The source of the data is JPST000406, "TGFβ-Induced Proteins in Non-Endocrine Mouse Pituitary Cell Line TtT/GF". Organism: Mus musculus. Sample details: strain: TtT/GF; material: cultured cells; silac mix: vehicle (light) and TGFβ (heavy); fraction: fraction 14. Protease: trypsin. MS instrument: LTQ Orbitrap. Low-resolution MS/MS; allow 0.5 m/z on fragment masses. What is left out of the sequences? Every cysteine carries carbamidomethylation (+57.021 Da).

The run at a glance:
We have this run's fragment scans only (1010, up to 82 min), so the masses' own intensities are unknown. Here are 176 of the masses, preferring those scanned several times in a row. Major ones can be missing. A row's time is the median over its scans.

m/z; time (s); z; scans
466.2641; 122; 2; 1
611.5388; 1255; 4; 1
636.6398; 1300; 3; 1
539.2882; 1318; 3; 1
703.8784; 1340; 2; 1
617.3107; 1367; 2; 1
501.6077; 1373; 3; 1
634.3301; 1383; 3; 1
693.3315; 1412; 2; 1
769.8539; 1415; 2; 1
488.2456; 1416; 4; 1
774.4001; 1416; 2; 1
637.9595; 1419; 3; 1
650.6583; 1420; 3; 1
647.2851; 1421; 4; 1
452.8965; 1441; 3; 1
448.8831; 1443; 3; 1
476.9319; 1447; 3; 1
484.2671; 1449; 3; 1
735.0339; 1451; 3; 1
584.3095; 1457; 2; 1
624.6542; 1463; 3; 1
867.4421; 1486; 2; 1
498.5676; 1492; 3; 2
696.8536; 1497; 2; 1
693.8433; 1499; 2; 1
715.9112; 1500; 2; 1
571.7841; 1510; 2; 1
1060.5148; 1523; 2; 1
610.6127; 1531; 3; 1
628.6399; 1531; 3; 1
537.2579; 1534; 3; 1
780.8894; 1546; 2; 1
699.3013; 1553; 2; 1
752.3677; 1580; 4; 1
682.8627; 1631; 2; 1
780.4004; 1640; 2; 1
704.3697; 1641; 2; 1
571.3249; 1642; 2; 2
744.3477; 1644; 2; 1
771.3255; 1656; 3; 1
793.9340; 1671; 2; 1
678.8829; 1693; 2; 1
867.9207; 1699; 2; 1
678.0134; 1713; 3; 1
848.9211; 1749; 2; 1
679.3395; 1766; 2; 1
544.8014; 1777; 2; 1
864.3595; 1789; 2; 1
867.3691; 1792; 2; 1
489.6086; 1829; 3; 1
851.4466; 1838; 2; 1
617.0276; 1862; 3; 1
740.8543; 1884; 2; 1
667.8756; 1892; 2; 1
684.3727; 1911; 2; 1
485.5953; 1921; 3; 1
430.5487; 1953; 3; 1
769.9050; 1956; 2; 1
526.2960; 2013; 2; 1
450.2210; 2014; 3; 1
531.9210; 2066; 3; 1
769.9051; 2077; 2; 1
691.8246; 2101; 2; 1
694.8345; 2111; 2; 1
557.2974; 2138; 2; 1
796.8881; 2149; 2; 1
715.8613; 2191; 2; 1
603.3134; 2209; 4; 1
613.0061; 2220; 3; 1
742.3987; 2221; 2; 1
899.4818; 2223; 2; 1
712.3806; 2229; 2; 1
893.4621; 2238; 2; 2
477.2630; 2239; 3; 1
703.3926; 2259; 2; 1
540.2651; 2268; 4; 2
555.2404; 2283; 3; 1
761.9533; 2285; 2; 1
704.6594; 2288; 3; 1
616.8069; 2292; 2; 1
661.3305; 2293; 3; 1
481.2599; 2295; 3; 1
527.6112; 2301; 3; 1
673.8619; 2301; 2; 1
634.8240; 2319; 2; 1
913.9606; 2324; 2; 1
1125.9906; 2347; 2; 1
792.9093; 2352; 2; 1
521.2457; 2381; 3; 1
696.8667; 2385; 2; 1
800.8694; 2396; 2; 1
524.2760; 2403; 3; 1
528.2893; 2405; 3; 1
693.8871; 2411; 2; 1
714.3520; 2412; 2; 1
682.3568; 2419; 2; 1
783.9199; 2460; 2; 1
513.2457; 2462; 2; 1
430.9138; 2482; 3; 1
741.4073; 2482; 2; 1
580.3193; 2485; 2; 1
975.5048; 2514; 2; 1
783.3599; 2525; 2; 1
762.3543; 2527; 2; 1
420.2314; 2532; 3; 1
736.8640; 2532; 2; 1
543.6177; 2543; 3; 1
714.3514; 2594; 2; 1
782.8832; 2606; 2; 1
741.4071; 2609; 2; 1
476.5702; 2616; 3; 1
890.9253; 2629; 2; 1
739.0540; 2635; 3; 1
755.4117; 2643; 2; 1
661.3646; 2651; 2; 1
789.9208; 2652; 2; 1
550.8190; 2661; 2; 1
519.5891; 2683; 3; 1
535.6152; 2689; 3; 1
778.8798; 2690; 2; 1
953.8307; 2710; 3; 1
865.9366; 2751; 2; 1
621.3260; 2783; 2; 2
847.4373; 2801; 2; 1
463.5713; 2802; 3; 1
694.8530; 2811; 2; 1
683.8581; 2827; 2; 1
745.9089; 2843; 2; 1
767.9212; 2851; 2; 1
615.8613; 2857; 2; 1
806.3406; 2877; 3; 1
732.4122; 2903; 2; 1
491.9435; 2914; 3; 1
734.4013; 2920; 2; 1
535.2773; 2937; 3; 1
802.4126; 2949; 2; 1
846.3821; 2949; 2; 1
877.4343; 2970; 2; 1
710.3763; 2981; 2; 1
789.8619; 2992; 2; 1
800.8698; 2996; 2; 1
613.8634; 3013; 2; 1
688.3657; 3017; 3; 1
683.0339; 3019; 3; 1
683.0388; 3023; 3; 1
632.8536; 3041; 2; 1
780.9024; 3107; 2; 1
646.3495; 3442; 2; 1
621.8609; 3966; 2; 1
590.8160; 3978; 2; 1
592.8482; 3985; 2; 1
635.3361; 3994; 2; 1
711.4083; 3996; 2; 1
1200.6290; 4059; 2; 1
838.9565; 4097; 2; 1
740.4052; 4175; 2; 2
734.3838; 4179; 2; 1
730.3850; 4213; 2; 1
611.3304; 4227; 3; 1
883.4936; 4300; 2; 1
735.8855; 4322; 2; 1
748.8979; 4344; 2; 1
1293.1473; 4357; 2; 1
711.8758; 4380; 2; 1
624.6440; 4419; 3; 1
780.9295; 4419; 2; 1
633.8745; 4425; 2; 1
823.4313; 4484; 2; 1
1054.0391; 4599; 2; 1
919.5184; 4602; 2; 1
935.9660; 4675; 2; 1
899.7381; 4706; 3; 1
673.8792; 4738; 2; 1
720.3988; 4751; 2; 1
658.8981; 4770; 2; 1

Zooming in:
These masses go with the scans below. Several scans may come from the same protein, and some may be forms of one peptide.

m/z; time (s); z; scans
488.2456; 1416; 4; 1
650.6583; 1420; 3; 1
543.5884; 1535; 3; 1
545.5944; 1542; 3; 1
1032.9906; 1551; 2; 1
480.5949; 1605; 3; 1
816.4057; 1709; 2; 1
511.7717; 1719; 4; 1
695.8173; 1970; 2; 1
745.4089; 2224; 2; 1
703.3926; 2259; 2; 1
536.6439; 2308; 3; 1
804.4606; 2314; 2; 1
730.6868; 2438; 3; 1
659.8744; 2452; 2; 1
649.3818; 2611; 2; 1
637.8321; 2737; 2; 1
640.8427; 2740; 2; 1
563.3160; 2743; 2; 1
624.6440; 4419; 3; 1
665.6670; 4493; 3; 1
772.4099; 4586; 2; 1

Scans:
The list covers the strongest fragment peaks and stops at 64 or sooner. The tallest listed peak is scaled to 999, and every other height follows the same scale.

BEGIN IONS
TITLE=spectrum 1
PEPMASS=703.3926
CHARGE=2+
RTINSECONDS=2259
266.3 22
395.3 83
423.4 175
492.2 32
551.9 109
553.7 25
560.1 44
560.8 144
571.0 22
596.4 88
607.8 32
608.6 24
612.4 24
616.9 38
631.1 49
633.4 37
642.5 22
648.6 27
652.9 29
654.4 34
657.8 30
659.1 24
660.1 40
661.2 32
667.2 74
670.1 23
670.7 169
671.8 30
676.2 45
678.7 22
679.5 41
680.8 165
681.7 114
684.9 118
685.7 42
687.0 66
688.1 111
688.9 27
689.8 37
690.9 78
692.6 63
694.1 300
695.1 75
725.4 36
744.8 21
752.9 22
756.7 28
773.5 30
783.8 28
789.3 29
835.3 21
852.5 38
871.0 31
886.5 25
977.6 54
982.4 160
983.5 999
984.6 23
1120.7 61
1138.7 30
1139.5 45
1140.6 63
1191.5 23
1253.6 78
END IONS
Likeliest peptide: TLAHPISQEYLK(+6)
Chance of being right: 0.99
Peak assignments:
  266.3 y2
  773.5 y6
  886.5 y7
  983.5 y8
  1120.7 y9
  560.8 y9^2
  596.4 y10^2
  652.9 y11^2
  423.4 b4
  633.4 b6
  977.6 b9
  1140.6 b10
  1253.6 b11
  551.9 y9-H2O^2
  395.3 a4
  694.1 precursor-H2O^2
  984.6 y8 M+1

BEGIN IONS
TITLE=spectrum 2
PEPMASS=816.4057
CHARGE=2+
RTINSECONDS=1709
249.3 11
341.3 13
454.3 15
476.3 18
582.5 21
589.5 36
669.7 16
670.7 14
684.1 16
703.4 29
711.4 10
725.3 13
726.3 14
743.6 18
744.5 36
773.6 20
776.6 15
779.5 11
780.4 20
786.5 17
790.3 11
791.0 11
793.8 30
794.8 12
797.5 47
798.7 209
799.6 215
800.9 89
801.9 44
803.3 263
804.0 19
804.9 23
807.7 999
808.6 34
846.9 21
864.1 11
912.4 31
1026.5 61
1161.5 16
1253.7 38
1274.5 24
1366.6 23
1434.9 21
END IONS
Likeliest peptide: QHLNLNNSEQLCR(+6)
Chance of being right: 0.99
Peak assignments:
  454.3 y3
  582.5 y4
  711.4 y5
  798.7 y6
  912.4 y7
  1026.5 y8
  1253.7 y10
  1366.6 y11
  780.4 y6-H2O
  589.5 b5-NH3
  703.4 b6-NH3
  1274.5 b11-NH3
  1434.9 b12-NH3
  807.7 precursor-H2O^2

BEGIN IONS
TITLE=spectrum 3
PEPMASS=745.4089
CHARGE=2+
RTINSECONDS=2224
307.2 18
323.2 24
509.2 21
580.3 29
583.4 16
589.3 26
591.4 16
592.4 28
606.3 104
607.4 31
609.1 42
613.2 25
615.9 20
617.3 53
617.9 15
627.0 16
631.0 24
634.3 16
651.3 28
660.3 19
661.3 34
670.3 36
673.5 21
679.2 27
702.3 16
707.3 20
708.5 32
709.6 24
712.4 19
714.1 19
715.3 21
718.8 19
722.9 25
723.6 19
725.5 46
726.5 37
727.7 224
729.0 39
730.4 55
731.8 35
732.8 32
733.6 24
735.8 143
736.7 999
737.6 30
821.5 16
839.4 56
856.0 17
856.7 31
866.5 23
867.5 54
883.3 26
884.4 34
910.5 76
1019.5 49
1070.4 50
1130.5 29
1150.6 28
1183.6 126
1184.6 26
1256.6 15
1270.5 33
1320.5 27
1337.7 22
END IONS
Likeliest peptide: QTIQYIHPADAVK(+6)
Chance of being right: 0.99
Peak assignments:
  323.2 y3
  509.2 y5
  1019.5 y9
  631.0 y11^2
  884.4 b7
  1337.7 b12
  589.3 y6-NH3
  725.5 y7-H2O
  839.4 y8-NH3
  617.3 b5-NH3
  730.4 b6-NH3
  866.5 b7-H2O
  867.5 b7-NH3
  1150.6 b10-NH3
  1320.5 b12-NH3
  606.3 y6 or a5
  736.7 precursor-H2O^2

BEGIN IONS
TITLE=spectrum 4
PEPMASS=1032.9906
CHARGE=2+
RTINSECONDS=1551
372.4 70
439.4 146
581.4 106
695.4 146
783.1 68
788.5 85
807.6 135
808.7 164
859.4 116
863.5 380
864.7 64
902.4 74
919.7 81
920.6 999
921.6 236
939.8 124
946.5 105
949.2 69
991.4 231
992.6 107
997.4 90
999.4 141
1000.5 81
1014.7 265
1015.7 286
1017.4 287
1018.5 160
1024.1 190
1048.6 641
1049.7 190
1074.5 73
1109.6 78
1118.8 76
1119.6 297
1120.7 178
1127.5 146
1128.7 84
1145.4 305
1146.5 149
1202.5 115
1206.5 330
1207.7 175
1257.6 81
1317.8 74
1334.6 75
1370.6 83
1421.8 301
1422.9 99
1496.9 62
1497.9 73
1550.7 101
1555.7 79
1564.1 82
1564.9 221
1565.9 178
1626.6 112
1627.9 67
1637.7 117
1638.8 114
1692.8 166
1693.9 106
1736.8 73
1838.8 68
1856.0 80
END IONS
Likeliest peptide: APCVSESQSAGAGPANAATQGK(+6)
Chance of being right: 0.99
Peak assignments:
  439.4 y4
  581.4 y6
  695.4 y7
  863.5 y9
  920.6 y10
  991.4 y11
  1048.6 y12
  1119.6 y13
  1206.5 y14
  1334.6 y15
  1421.8 y16
  1550.7 y17
  1637.7 y18
  1736.8 y19
  949.2 y20^2
  997.4 y21^2
  859.4 b8
  946.5 b9
  1017.4 b10
  1074.5 b11
  1145.4 b12
  1202.5 b13
  1370.6 b15
  1555.7 b17
  1626.6 b18
  1856.0 b20
  902.4 y10-H2O
  1317.8 y15-NH3
  999.4 b10-H2O
  1127.5 b12-H2O
  1838.8 b20-NH3
  1024.1 precursor-H2O^2
  864.7 y9 M+1
  921.6 y10 M+1
  992.6 y11 M+1
  1018.5 b10 M+1
  1049.7 y12 M+1
  1120.7 y13 M+1
  1128.7 b12-H2O M+1
  1146.5 b12 M+1
  1207.7 y14 M+1
  1422.9 y16 M+1
  1638.8 y18 M+1

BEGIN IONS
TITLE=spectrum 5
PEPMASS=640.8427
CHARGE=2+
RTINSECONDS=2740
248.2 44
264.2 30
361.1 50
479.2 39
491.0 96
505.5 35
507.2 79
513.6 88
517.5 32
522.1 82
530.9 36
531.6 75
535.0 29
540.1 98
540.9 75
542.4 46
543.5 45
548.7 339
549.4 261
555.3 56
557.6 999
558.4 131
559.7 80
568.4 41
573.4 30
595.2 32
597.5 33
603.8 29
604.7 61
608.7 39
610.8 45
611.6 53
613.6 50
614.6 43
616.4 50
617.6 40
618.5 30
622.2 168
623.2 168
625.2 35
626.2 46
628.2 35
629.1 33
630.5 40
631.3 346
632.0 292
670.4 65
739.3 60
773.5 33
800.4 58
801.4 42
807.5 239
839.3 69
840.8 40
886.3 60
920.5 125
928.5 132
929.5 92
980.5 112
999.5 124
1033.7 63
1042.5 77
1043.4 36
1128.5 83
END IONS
Likeliest peptide: SCLLHQFIEK(+6)
Chance of being right: 0.99
Peak assignments:
  542.4 y4
  670.4 y5
  807.5 y6
  920.5 y7
  1033.7 y8
  248.2 b2
  361.1 b3
  739.3 b6
  886.3 b7
  999.5 b8
  1128.5 b9
  264.2 y2-H2O
  632.0 precursor-H2O^2

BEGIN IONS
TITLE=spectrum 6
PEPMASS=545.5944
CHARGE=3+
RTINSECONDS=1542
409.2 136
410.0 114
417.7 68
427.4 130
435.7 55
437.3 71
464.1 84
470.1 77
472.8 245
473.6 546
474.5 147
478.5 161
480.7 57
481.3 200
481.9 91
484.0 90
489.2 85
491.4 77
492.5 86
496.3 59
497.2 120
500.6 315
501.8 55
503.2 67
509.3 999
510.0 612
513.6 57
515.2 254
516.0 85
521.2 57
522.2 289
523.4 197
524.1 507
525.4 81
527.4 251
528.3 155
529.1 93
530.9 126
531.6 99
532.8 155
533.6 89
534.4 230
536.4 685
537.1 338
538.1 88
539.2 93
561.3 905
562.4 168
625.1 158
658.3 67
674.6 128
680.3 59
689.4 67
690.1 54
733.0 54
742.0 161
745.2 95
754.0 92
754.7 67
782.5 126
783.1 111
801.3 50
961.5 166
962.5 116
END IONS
Likeliest peptide: AGEEHYNCISALHK(+6)
Chance of being right: 0.99
Peak assignments:
  561.3 y5
  674.6 y6
  417.7 y7^2
  625.1 y10^2
  689.4 y11^2
  754.0 y12^2
  782.5 y13^2
  524.1 b5
  801.3 b7
  961.5 b8
  481.3 b8^2
  742.0 b13^2
  562.4 y5 M+1
  962.5 b8 M+1

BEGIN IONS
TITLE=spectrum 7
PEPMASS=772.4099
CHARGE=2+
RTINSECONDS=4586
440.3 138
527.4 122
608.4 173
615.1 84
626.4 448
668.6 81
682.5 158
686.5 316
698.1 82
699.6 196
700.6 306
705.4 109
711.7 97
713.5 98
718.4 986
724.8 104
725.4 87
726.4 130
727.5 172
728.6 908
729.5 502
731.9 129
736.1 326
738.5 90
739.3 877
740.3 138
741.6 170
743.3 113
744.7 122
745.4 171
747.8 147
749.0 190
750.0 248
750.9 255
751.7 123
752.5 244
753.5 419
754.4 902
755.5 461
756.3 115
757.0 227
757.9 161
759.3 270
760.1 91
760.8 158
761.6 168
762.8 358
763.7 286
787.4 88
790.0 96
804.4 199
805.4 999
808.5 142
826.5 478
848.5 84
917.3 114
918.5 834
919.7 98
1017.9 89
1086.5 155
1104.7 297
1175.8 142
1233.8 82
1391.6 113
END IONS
Likeliest peptide: GDPVASVLSPYFGTK(+6)
Chance of being right: 0.99
Peak assignments:
  718.4 y6
  805.4 y7
  918.5 y8
  1104.7 y10
  1175.8 y11
  686.5 y13^2
  626.4 b7
  739.3 b8
  826.5 b9
  1086.5 b11
  1391.6 b14
  787.4 y7-H2O
  608.4 b7-H2O
  808.5 b9-H2O
  440.3 b5 or y4-H2O
  740.3 b8 M+1
  919.7 y8 M+1

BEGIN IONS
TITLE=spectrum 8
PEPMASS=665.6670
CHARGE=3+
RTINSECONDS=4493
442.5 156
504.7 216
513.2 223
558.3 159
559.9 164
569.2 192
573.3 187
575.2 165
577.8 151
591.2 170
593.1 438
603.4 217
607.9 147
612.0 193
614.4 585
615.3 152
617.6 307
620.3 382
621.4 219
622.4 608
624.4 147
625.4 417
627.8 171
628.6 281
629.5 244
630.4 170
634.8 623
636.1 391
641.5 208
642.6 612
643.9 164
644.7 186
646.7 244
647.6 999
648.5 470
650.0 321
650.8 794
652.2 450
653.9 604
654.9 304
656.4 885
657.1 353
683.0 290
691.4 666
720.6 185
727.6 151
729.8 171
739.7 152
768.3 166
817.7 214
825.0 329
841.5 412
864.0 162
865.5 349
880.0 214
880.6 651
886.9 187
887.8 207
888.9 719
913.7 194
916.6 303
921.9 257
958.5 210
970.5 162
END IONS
Likeliest peptide: SMQNWHQLENLSNFIK(+6)
Chance of being right: 0.99
Peak assignments:
  614.4 y5
  727.6 y6
  841.5 y7
  970.5 y8
  768.3 y12^2
  825.0 y13^2
  888.9 y14^2
  593.1 y14^3
  513.2 b8^2
  577.8 b9^2
  634.8 b10^2
  691.4 b11^2
  865.5 b14^2
  921.9 b15^2
  615.3 y5 M+1

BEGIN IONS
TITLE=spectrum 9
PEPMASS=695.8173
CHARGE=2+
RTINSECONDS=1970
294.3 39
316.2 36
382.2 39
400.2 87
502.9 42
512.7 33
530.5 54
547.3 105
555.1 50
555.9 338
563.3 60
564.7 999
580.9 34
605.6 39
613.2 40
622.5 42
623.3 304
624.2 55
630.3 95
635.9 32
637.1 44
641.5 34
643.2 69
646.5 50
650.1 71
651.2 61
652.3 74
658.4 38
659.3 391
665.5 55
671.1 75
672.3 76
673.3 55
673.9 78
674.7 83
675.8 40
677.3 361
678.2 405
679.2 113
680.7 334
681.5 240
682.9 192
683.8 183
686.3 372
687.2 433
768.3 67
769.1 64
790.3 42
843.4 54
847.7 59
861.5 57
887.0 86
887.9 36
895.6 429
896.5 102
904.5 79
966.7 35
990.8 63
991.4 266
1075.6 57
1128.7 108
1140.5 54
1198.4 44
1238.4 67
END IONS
Likeliest peptide: MMHSNMETLYK(+6)
Chance of being right: 0.99
Peak assignments:
  316.2 y2
  530.5 y4
  659.3 y5
  904.5 y7
  991.4 y8
  1128.7 y9
  564.7 y9^2
  630.3 y10^2
  400.2 b3
  861.5 b7
  1075.6 b9
  641.5 y5-H2O
  555.9 y9-H2O^2
  382.2 b3-H2O
  843.4 b7-H2O
  687.2 precursor-H2O^2

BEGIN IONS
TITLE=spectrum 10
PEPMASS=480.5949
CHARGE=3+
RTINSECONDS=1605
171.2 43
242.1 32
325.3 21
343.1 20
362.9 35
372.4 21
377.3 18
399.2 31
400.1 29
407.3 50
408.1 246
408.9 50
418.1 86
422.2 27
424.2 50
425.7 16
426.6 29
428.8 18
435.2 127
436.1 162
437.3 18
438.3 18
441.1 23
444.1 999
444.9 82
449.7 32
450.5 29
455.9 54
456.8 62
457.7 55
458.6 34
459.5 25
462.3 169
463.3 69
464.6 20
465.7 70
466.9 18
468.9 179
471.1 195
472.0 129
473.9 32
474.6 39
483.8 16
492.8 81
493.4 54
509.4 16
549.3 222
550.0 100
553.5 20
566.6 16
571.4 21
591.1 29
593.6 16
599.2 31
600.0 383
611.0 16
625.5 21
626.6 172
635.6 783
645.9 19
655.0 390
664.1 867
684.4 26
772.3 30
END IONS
Likeliest peptide: LGATIDVEHSHVR(+6)
Chance of being right: 0.99
Peak assignments:
  435.2 y7^2
  492.8 y8^2
  549.3 y9^2
  600.0 y10^2
  635.6 y11^2
  664.1 y12^2
  171.2 b2
  242.1 b3
  571.4 b6
  468.9 b9^2
  399.2 y3-H2O
  626.6 y11-H2O^2
  655.0 y12-H2O^2

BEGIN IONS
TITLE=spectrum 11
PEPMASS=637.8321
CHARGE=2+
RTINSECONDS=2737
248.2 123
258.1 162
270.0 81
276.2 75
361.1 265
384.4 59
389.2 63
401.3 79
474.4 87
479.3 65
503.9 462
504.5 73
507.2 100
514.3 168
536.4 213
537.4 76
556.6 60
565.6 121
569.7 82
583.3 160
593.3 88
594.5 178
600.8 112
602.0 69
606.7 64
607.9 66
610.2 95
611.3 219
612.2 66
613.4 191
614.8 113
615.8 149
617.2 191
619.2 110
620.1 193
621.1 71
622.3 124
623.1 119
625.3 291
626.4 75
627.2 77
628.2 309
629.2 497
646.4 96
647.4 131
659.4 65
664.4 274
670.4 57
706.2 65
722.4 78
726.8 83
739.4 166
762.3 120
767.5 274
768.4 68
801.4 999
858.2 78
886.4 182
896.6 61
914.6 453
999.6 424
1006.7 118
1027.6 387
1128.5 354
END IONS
Relative to scan 5, this peptide measures about 6.02 Da lighter. The peaks in common include scan 5's b2, b3, b6, b7, b8 and b9. Moved by the same mass: scan 5's y4 to 536.4, y5 to 664.4, y6 to 801.4, y7 to 914.6, y8 to 1027.6.
Likeliest peptide: SCLLHQFIEK
Chance of being right: 0.99
Peak assignments:
  276.2 y2
  389.2 y3
  536.4 y4
  664.4 y5
  801.4 y6
  401.3 y6^2
  914.6 y7
  1027.6 y8
  514.3 y8^2
  594.5 y9^2
  248.2 b2
  361.1 b3
  474.4 b4
  611.3 b5
  739.4 b6
  886.4 b7
  999.6 b8
  1128.5 b9
  258.1 y2-H2O
  646.4 y5-H2O
  647.4 y5-NH3
  896.6 y7-H2O
  593.3 b5-H2O
  722.4 b6-NH3
  583.3 a5
  629.2 precursor-H2O^2
  537.4 y4 M+1
  612.2 b5 M+1

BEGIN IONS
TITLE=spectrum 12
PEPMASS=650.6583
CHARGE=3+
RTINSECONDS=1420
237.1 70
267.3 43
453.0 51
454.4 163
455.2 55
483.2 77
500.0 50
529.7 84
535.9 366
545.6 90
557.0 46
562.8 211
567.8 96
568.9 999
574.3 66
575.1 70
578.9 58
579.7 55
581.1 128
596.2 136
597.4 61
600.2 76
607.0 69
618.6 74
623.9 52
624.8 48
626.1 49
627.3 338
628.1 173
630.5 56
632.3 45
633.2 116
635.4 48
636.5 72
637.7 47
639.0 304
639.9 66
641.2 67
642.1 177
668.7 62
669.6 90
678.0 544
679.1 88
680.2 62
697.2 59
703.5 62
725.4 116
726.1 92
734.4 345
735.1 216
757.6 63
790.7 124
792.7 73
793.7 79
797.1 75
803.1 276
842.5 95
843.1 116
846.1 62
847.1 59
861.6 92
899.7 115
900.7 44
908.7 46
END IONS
Likeliest peptide: MDVHITPGTHASEHAVNK(+6)
Chance of being right: 0.99
Peak assignments:
  267.3 y2
  574.3 y5
  703.5 y6
  790.7 y7
  861.6 y8
  500.0 y9^2
  578.9 y11^2
  627.3 y12^2
  678.0 y13^2
  734.4 y14^2
  803.1 y15^2
  535.9 y15^3
  568.9 y16^3
  483.2 b4
  596.2 b5
  545.6 b10^2
  581.1 b11^2
  757.6 b14^2
  842.5 b16^2
  899.7 b17^2
  597.4 b5 M+1

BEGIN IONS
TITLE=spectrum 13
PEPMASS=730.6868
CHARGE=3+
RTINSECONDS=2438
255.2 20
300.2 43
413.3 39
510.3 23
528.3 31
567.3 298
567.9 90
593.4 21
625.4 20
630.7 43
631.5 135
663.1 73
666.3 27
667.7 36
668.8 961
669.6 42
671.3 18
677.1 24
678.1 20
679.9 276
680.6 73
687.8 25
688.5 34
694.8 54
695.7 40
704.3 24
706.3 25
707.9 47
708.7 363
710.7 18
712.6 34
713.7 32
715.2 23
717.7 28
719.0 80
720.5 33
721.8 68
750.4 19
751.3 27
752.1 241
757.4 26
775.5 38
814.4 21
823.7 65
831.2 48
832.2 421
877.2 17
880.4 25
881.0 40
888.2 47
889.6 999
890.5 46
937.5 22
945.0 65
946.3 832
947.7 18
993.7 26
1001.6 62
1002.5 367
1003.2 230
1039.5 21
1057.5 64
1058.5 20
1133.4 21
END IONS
Likeliest peptide: SVIIDCSGPQPQFHNAGSNR(+6)
Chance of being right: 0.99
Peak assignments:
  1133.4 y10
  567.3 y10^2
  631.5 y11^2
  679.9 y12^2
  708.7 y13^2
  752.1 y14^2
  889.6 y16^2
  946.3 y17^2
  1002.5 y18^2
  668.8 y18^3
  300.2 b3
  413.3 b4
  528.3 b5
  1057.5 b10
  757.4 b7-H2O
  814.4 b8-H2O
  832.2 y15^2 or b8
  1058.5 b10 M+1

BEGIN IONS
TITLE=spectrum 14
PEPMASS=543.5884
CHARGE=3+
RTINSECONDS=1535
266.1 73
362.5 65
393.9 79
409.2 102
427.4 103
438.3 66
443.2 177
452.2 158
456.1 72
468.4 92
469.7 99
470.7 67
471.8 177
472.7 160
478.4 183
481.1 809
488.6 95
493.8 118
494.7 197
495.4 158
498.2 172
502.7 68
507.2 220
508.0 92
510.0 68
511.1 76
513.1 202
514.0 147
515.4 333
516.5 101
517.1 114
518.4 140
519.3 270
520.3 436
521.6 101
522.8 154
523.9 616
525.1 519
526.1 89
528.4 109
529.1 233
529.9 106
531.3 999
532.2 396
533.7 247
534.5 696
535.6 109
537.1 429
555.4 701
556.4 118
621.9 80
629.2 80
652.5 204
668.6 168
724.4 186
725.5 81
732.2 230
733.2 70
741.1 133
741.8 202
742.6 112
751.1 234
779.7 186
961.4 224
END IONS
Against scan 6, this peptide measures about 6.02 Da lighter. Recurring here: that scan's b8 and b8^2. Shifted by that mass, divided by the ion's charge: that scan's y5 to 555.4, y6 to 668.6, y10^2 to 621.9, y12^2 to 751.1, y13^2 to 779.7.
Likeliest peptide: AGEEHYNCISALHK
Chance of being right: 0.99
Peak assignments:
  468.4 y4
  555.4 y5
  668.6 y6
  471.8 y8^2
  621.9 y10^2
  751.1 y12^2
  779.7 y13^2
  520.3 y13^3
  961.4 b8
  481.1 b8^2
  266.1 y2-H2O
  741.8 b13^2 or y12-H2O^2
  556.4 y5 M+1

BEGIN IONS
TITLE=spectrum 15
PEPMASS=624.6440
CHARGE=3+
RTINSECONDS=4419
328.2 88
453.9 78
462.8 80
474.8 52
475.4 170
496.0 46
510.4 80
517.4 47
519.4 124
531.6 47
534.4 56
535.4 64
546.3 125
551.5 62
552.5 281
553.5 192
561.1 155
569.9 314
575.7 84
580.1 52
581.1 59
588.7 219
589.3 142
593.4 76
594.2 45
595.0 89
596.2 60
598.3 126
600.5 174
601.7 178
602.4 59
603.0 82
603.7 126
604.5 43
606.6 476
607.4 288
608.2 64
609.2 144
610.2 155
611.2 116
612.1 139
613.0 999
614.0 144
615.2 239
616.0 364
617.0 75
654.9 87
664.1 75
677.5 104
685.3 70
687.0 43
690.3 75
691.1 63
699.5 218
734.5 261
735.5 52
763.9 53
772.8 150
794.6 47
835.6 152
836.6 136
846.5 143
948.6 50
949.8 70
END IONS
Likeliest peptide: QHQAGSDSLLTGMAFFR(+6)
Chance of being right: 0.99
Peak assignments:
  328.2 y2
  475.4 y3
  546.3 y4
  677.5 y5
  734.5 y6
  835.6 y7
  948.6 y8
  474.8 y8^2
  531.6 y9^2
  609.2 b6
  462.8 b9^2
  519.4 b10^2
  569.9 b11^2
  598.3 b12^2
  664.1 b13^2
  699.5 b14^2
  846.5 b16^2
  510.4 b10-H2O^2
  561.1 b11-H2O^2
  654.9 b13-H2O^2
  735.5 y6 M+1

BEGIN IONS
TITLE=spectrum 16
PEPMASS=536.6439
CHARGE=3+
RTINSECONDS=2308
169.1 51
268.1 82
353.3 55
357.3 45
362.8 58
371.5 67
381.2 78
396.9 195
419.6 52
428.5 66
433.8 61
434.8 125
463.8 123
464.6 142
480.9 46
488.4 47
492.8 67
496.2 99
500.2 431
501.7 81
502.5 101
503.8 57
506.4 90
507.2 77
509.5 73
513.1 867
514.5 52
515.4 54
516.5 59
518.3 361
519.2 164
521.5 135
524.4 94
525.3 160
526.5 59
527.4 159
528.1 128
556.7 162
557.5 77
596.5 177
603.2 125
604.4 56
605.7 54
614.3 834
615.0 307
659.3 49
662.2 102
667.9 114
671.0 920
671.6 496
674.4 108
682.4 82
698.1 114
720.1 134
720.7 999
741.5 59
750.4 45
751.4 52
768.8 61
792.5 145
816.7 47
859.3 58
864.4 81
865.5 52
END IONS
Likeliest peptide: APVIDADK(+6)PVSSQLR(+6)
Chance of being right: 0.99
Peak assignments:
  596.5 y5
  792.5 y7
  396.9 y7^2
  463.8 y8^2
  521.5 y9^2
  556.7 y10^2
  614.3 y11^2
  671.0 y12^2
  720.7 y13^2
  513.1 y14^3
  169.1 b2
  268.1 b3
  381.2 b4
  496.2 b5
  682.4 b7
  816.7 b8

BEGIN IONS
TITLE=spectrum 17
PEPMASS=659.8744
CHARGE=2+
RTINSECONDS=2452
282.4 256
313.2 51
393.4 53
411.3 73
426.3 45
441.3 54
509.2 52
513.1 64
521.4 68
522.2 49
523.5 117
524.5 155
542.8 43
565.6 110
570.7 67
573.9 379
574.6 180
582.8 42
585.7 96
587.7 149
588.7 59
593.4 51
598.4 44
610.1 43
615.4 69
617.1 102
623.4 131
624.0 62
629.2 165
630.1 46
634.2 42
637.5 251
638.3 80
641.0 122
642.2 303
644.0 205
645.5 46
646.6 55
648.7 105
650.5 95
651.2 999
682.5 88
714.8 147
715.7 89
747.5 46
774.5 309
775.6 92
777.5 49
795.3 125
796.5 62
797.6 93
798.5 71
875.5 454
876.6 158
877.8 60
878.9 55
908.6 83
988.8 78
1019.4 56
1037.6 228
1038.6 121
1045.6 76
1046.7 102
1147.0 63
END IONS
Likeliest peptide: TATGLTHIIETR(+6)
Chance of being right: 0.99
Peak assignments:
  282.4 y2
  411.3 y3
  524.5 y4
  637.5 y5
  774.5 y6
  875.5 y7
  988.8 y8
  1045.6 y9
  523.5 y9^2
  573.9 y10^2
  682.5 b7
  795.3 b8
  908.6 b9
  1037.6 b10
  393.4 y3-H2O
  313.2 b4-H2O
  426.3 b5-H2O
  777.5 b8-H2O
  651.2 precursor-H2O^2
  638.3 y5 M+1
  775.6 y6 M+1
  876.6 y7 M+1
  1038.6 b10 M+1

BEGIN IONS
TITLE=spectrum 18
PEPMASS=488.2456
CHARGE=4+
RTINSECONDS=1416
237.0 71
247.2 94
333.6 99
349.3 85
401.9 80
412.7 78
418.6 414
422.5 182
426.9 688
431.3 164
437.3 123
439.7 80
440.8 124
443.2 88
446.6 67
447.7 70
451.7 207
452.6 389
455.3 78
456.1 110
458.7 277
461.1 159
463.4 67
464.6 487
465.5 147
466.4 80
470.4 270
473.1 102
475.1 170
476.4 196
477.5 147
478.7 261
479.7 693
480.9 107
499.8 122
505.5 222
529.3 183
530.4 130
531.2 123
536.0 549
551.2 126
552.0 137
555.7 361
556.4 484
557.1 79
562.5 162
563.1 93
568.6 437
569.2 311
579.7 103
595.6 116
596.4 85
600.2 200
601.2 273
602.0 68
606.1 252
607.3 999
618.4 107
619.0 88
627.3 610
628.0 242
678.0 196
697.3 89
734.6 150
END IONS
Same neutral mass as scan 12, at another charge and at about the same time. The peaks in common include scan 12's y9^2, y12^2, y13^2, y14^2 and y15^3.
Likeliest peptide: MDVHITPGTHASEHAVNK(+6)
Chance of being right: 0.99
Peak assignments:
  437.3 y4
  499.8 y9^2
  627.3 y12^2
  418.6 y12^3
  678.0 y13^2
  452.6 y13^3
  734.6 y14^2
  536.0 y15^3
  607.3 y17^3
  247.2 b2
  697.3 b6
  556.4 y5-H2O
  349.3 b6^2 or y3-NH3

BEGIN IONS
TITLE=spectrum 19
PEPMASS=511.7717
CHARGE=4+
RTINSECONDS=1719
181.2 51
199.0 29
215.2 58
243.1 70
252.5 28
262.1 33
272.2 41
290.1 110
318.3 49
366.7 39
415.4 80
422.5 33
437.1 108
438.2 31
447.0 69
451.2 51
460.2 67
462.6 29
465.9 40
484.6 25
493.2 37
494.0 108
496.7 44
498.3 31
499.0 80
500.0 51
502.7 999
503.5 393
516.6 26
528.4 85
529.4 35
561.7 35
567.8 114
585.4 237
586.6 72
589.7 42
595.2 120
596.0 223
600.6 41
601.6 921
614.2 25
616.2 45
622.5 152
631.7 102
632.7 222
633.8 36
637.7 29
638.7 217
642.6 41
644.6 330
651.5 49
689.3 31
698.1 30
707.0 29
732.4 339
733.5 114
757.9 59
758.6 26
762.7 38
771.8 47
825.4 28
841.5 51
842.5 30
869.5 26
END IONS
Likeliest peptide: IETWHK(+6)PDLGTQENVHK(+6)
Chance of being right: 0.99
Peak assignments:
  290.1 y2
  622.5 y11^2
  415.4 y11^3
  757.9 y13^2
  567.8 y14^3
  601.6 y15^3
  644.6 y16^3
  243.1 b2
  707.0 b12^2
  631.7 b16^3
  215.2 a2

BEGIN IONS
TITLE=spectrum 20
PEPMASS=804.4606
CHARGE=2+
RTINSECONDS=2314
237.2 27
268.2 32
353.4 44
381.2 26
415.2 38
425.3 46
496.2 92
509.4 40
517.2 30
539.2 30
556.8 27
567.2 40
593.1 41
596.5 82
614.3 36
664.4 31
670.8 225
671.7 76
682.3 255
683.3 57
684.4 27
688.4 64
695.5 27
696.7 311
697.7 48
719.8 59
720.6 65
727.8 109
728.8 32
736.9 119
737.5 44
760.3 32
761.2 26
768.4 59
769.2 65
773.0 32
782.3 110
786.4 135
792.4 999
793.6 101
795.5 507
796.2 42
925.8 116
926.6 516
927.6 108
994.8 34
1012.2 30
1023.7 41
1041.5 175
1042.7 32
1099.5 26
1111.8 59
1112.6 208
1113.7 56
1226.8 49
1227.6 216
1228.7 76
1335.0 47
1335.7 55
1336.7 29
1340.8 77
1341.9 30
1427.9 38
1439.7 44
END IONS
Same neutral mass as scan 16, in a different charge state and at about the same time. Shared peaks include that scan's b4, b5, b7, y5, y7, y10^2, y11^2 and y12^2.
Likeliest peptide: APVIDADK(+6)PVSSQLR(+6)
Chance of being right: 0.99
Peak assignments:
  509.4 y4
  596.5 y5
  695.5 y6
  792.4 y7
  926.6 y8
  1041.5 y9
  1112.6 y10
  556.8 y10^2
  1227.6 y11
  614.3 y11^2
  1340.8 y12
  670.8 y12^2
  1439.7 y13
  268.2 b3
  381.2 b4
  496.2 b5
  567.2 b6
  682.3 b7
  1099.5 b11
  539.2 a6
  795.5 precursor-H2O^2
  683.3 b7 M+1
  793.6 y7 M+1
  927.6 y8 M+1
  1042.7 y9 M+1
  1113.7 y10 M+1
  1228.7 y11 M+1
  1341.9 y12 M+1

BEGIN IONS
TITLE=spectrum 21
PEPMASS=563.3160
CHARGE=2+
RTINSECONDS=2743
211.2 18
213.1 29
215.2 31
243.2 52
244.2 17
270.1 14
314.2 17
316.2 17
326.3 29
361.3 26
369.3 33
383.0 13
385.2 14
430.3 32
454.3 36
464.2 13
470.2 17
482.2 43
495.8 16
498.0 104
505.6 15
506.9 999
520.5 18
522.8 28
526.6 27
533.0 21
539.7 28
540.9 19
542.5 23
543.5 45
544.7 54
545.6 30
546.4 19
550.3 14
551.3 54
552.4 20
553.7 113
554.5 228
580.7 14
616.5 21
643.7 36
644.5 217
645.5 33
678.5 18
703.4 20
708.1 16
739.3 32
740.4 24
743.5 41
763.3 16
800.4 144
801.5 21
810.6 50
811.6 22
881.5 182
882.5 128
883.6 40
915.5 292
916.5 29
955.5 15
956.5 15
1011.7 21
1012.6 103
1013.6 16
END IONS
Likeliest peptide: LPDGVTINYK(+6)
Chance of being right: 0.99
Peak assignments:
  430.3 y3
  543.5 y4
  644.5 y5
  743.5 y6
  800.4 y7
  915.5 y8
  1012.6 y9
  506.9 y9^2
  326.3 b3
  482.2 b5
  810.6 b8
  498.0 y9-H2O^2
  454.3 a5
  554.5 precursor-H2O^2
  645.5 y5 M+1
  801.5 y7 M+1
  811.6 b8 M+1
  916.5 y8 M+1
  1013.6 y9 M+1

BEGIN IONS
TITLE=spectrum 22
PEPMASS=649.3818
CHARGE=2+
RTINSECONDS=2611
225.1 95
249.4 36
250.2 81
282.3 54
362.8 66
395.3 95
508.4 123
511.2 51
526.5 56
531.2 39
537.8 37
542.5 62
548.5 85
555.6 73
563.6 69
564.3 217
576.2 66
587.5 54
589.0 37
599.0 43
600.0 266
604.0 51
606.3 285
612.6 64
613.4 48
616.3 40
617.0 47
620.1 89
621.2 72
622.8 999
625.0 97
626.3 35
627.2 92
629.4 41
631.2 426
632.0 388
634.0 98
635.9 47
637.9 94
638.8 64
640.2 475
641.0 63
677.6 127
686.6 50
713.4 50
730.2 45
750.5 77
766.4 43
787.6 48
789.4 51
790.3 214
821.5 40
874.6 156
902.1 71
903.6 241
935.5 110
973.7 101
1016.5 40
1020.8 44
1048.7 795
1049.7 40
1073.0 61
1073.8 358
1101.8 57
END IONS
Likeliest peptide: SHGLLIEQGIPK(+6)
Chance of being right: 0.99
Peak assignments:
  250.2 y2
  548.5 y5
  677.6 y6
  903.6 y8
  1073.8 y10
  225.1 b2
  282.3 b3
  395.3 b4
  508.4 b5
  750.5 b7
  935.5 b9
  1048.7 b10
  640.2 precursor-H2O^2
  1049.7 b10 M+1

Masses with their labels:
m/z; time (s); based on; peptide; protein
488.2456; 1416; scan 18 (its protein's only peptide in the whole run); MDVHITPGTHASEHAVNK(+6); Ciao2b (rests on one peptide)
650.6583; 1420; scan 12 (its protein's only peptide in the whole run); MDVHITPGTHASEHAVNK(+6); Ciao2b (rests on one peptide)
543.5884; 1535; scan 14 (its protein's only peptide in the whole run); AGEEHYNCISALHK; Wrnip1 (rests on one peptide)
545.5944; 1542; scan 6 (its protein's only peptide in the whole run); AGEEHYNCISALHK(+6); Wrnip1 (rests on one peptide)
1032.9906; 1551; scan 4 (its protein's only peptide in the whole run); APCVSESQSAGAGPANAATQGK(+6); Pakap (rests on one peptide)
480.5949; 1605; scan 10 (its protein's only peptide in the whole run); LGATIDVEHSHVR(+6); Rraga (rests on one peptide)
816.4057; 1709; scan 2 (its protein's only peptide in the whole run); QHLNLNNSEQLCR(+6); Abhd16a (rests on one peptide)
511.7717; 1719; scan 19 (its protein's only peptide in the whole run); IETWHK(+6)PDLGTQENVHK(+6); Pitpna (rests on one peptide)
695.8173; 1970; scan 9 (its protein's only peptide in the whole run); MMHSNMETLYK(+6); Diaph1 (rests on one peptide)
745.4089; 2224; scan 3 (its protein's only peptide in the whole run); QTIQYIHPADAVK(+6); Nat10 (rests on one peptide)
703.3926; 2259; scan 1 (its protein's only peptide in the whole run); TLAHPISQEYLK(+6); Cog1 (rests on one peptide)
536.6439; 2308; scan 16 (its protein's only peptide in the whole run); APVIDADK(+6)PVSSQLR(+6); Dync1h1 (rests on one peptide)
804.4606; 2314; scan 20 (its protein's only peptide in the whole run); APVIDADK(+6)PVSSQLR(+6); Dync1h1 (rests on one peptide)
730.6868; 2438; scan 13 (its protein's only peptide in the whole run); SVIIDCSGPQPQFHNAGSNR(+6); Protein Njmu-R1 (Q9CYI0) (rests on one peptide)
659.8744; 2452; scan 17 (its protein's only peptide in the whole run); TATGLTHIIETR(+6); Vps13c (rests on one peptide)
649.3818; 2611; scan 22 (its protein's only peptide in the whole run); SHGLLIEQGIPK(+6); Nt5c3a (rests on one peptide)
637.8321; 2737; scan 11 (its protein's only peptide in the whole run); SCLLHQFIEK; Rab4a (rests on one peptide)
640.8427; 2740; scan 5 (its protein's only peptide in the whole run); SCLLHQFIEK(+6); Rab4a (rests on one peptide)
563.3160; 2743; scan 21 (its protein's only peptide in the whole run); LPDGVTINYK(+6); Itgb1 (rests on one peptide)
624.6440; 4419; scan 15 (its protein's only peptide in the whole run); QHQAGSDSLLTGMAFFR(+6); Cnot8 (rests on one peptide)
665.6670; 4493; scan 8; SMQNWHQLENLSNFIK(+6); Cnn2
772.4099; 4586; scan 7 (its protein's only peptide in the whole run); GDPVASVLSPYFGTK(+6); Minpp1 (rests on one peptide)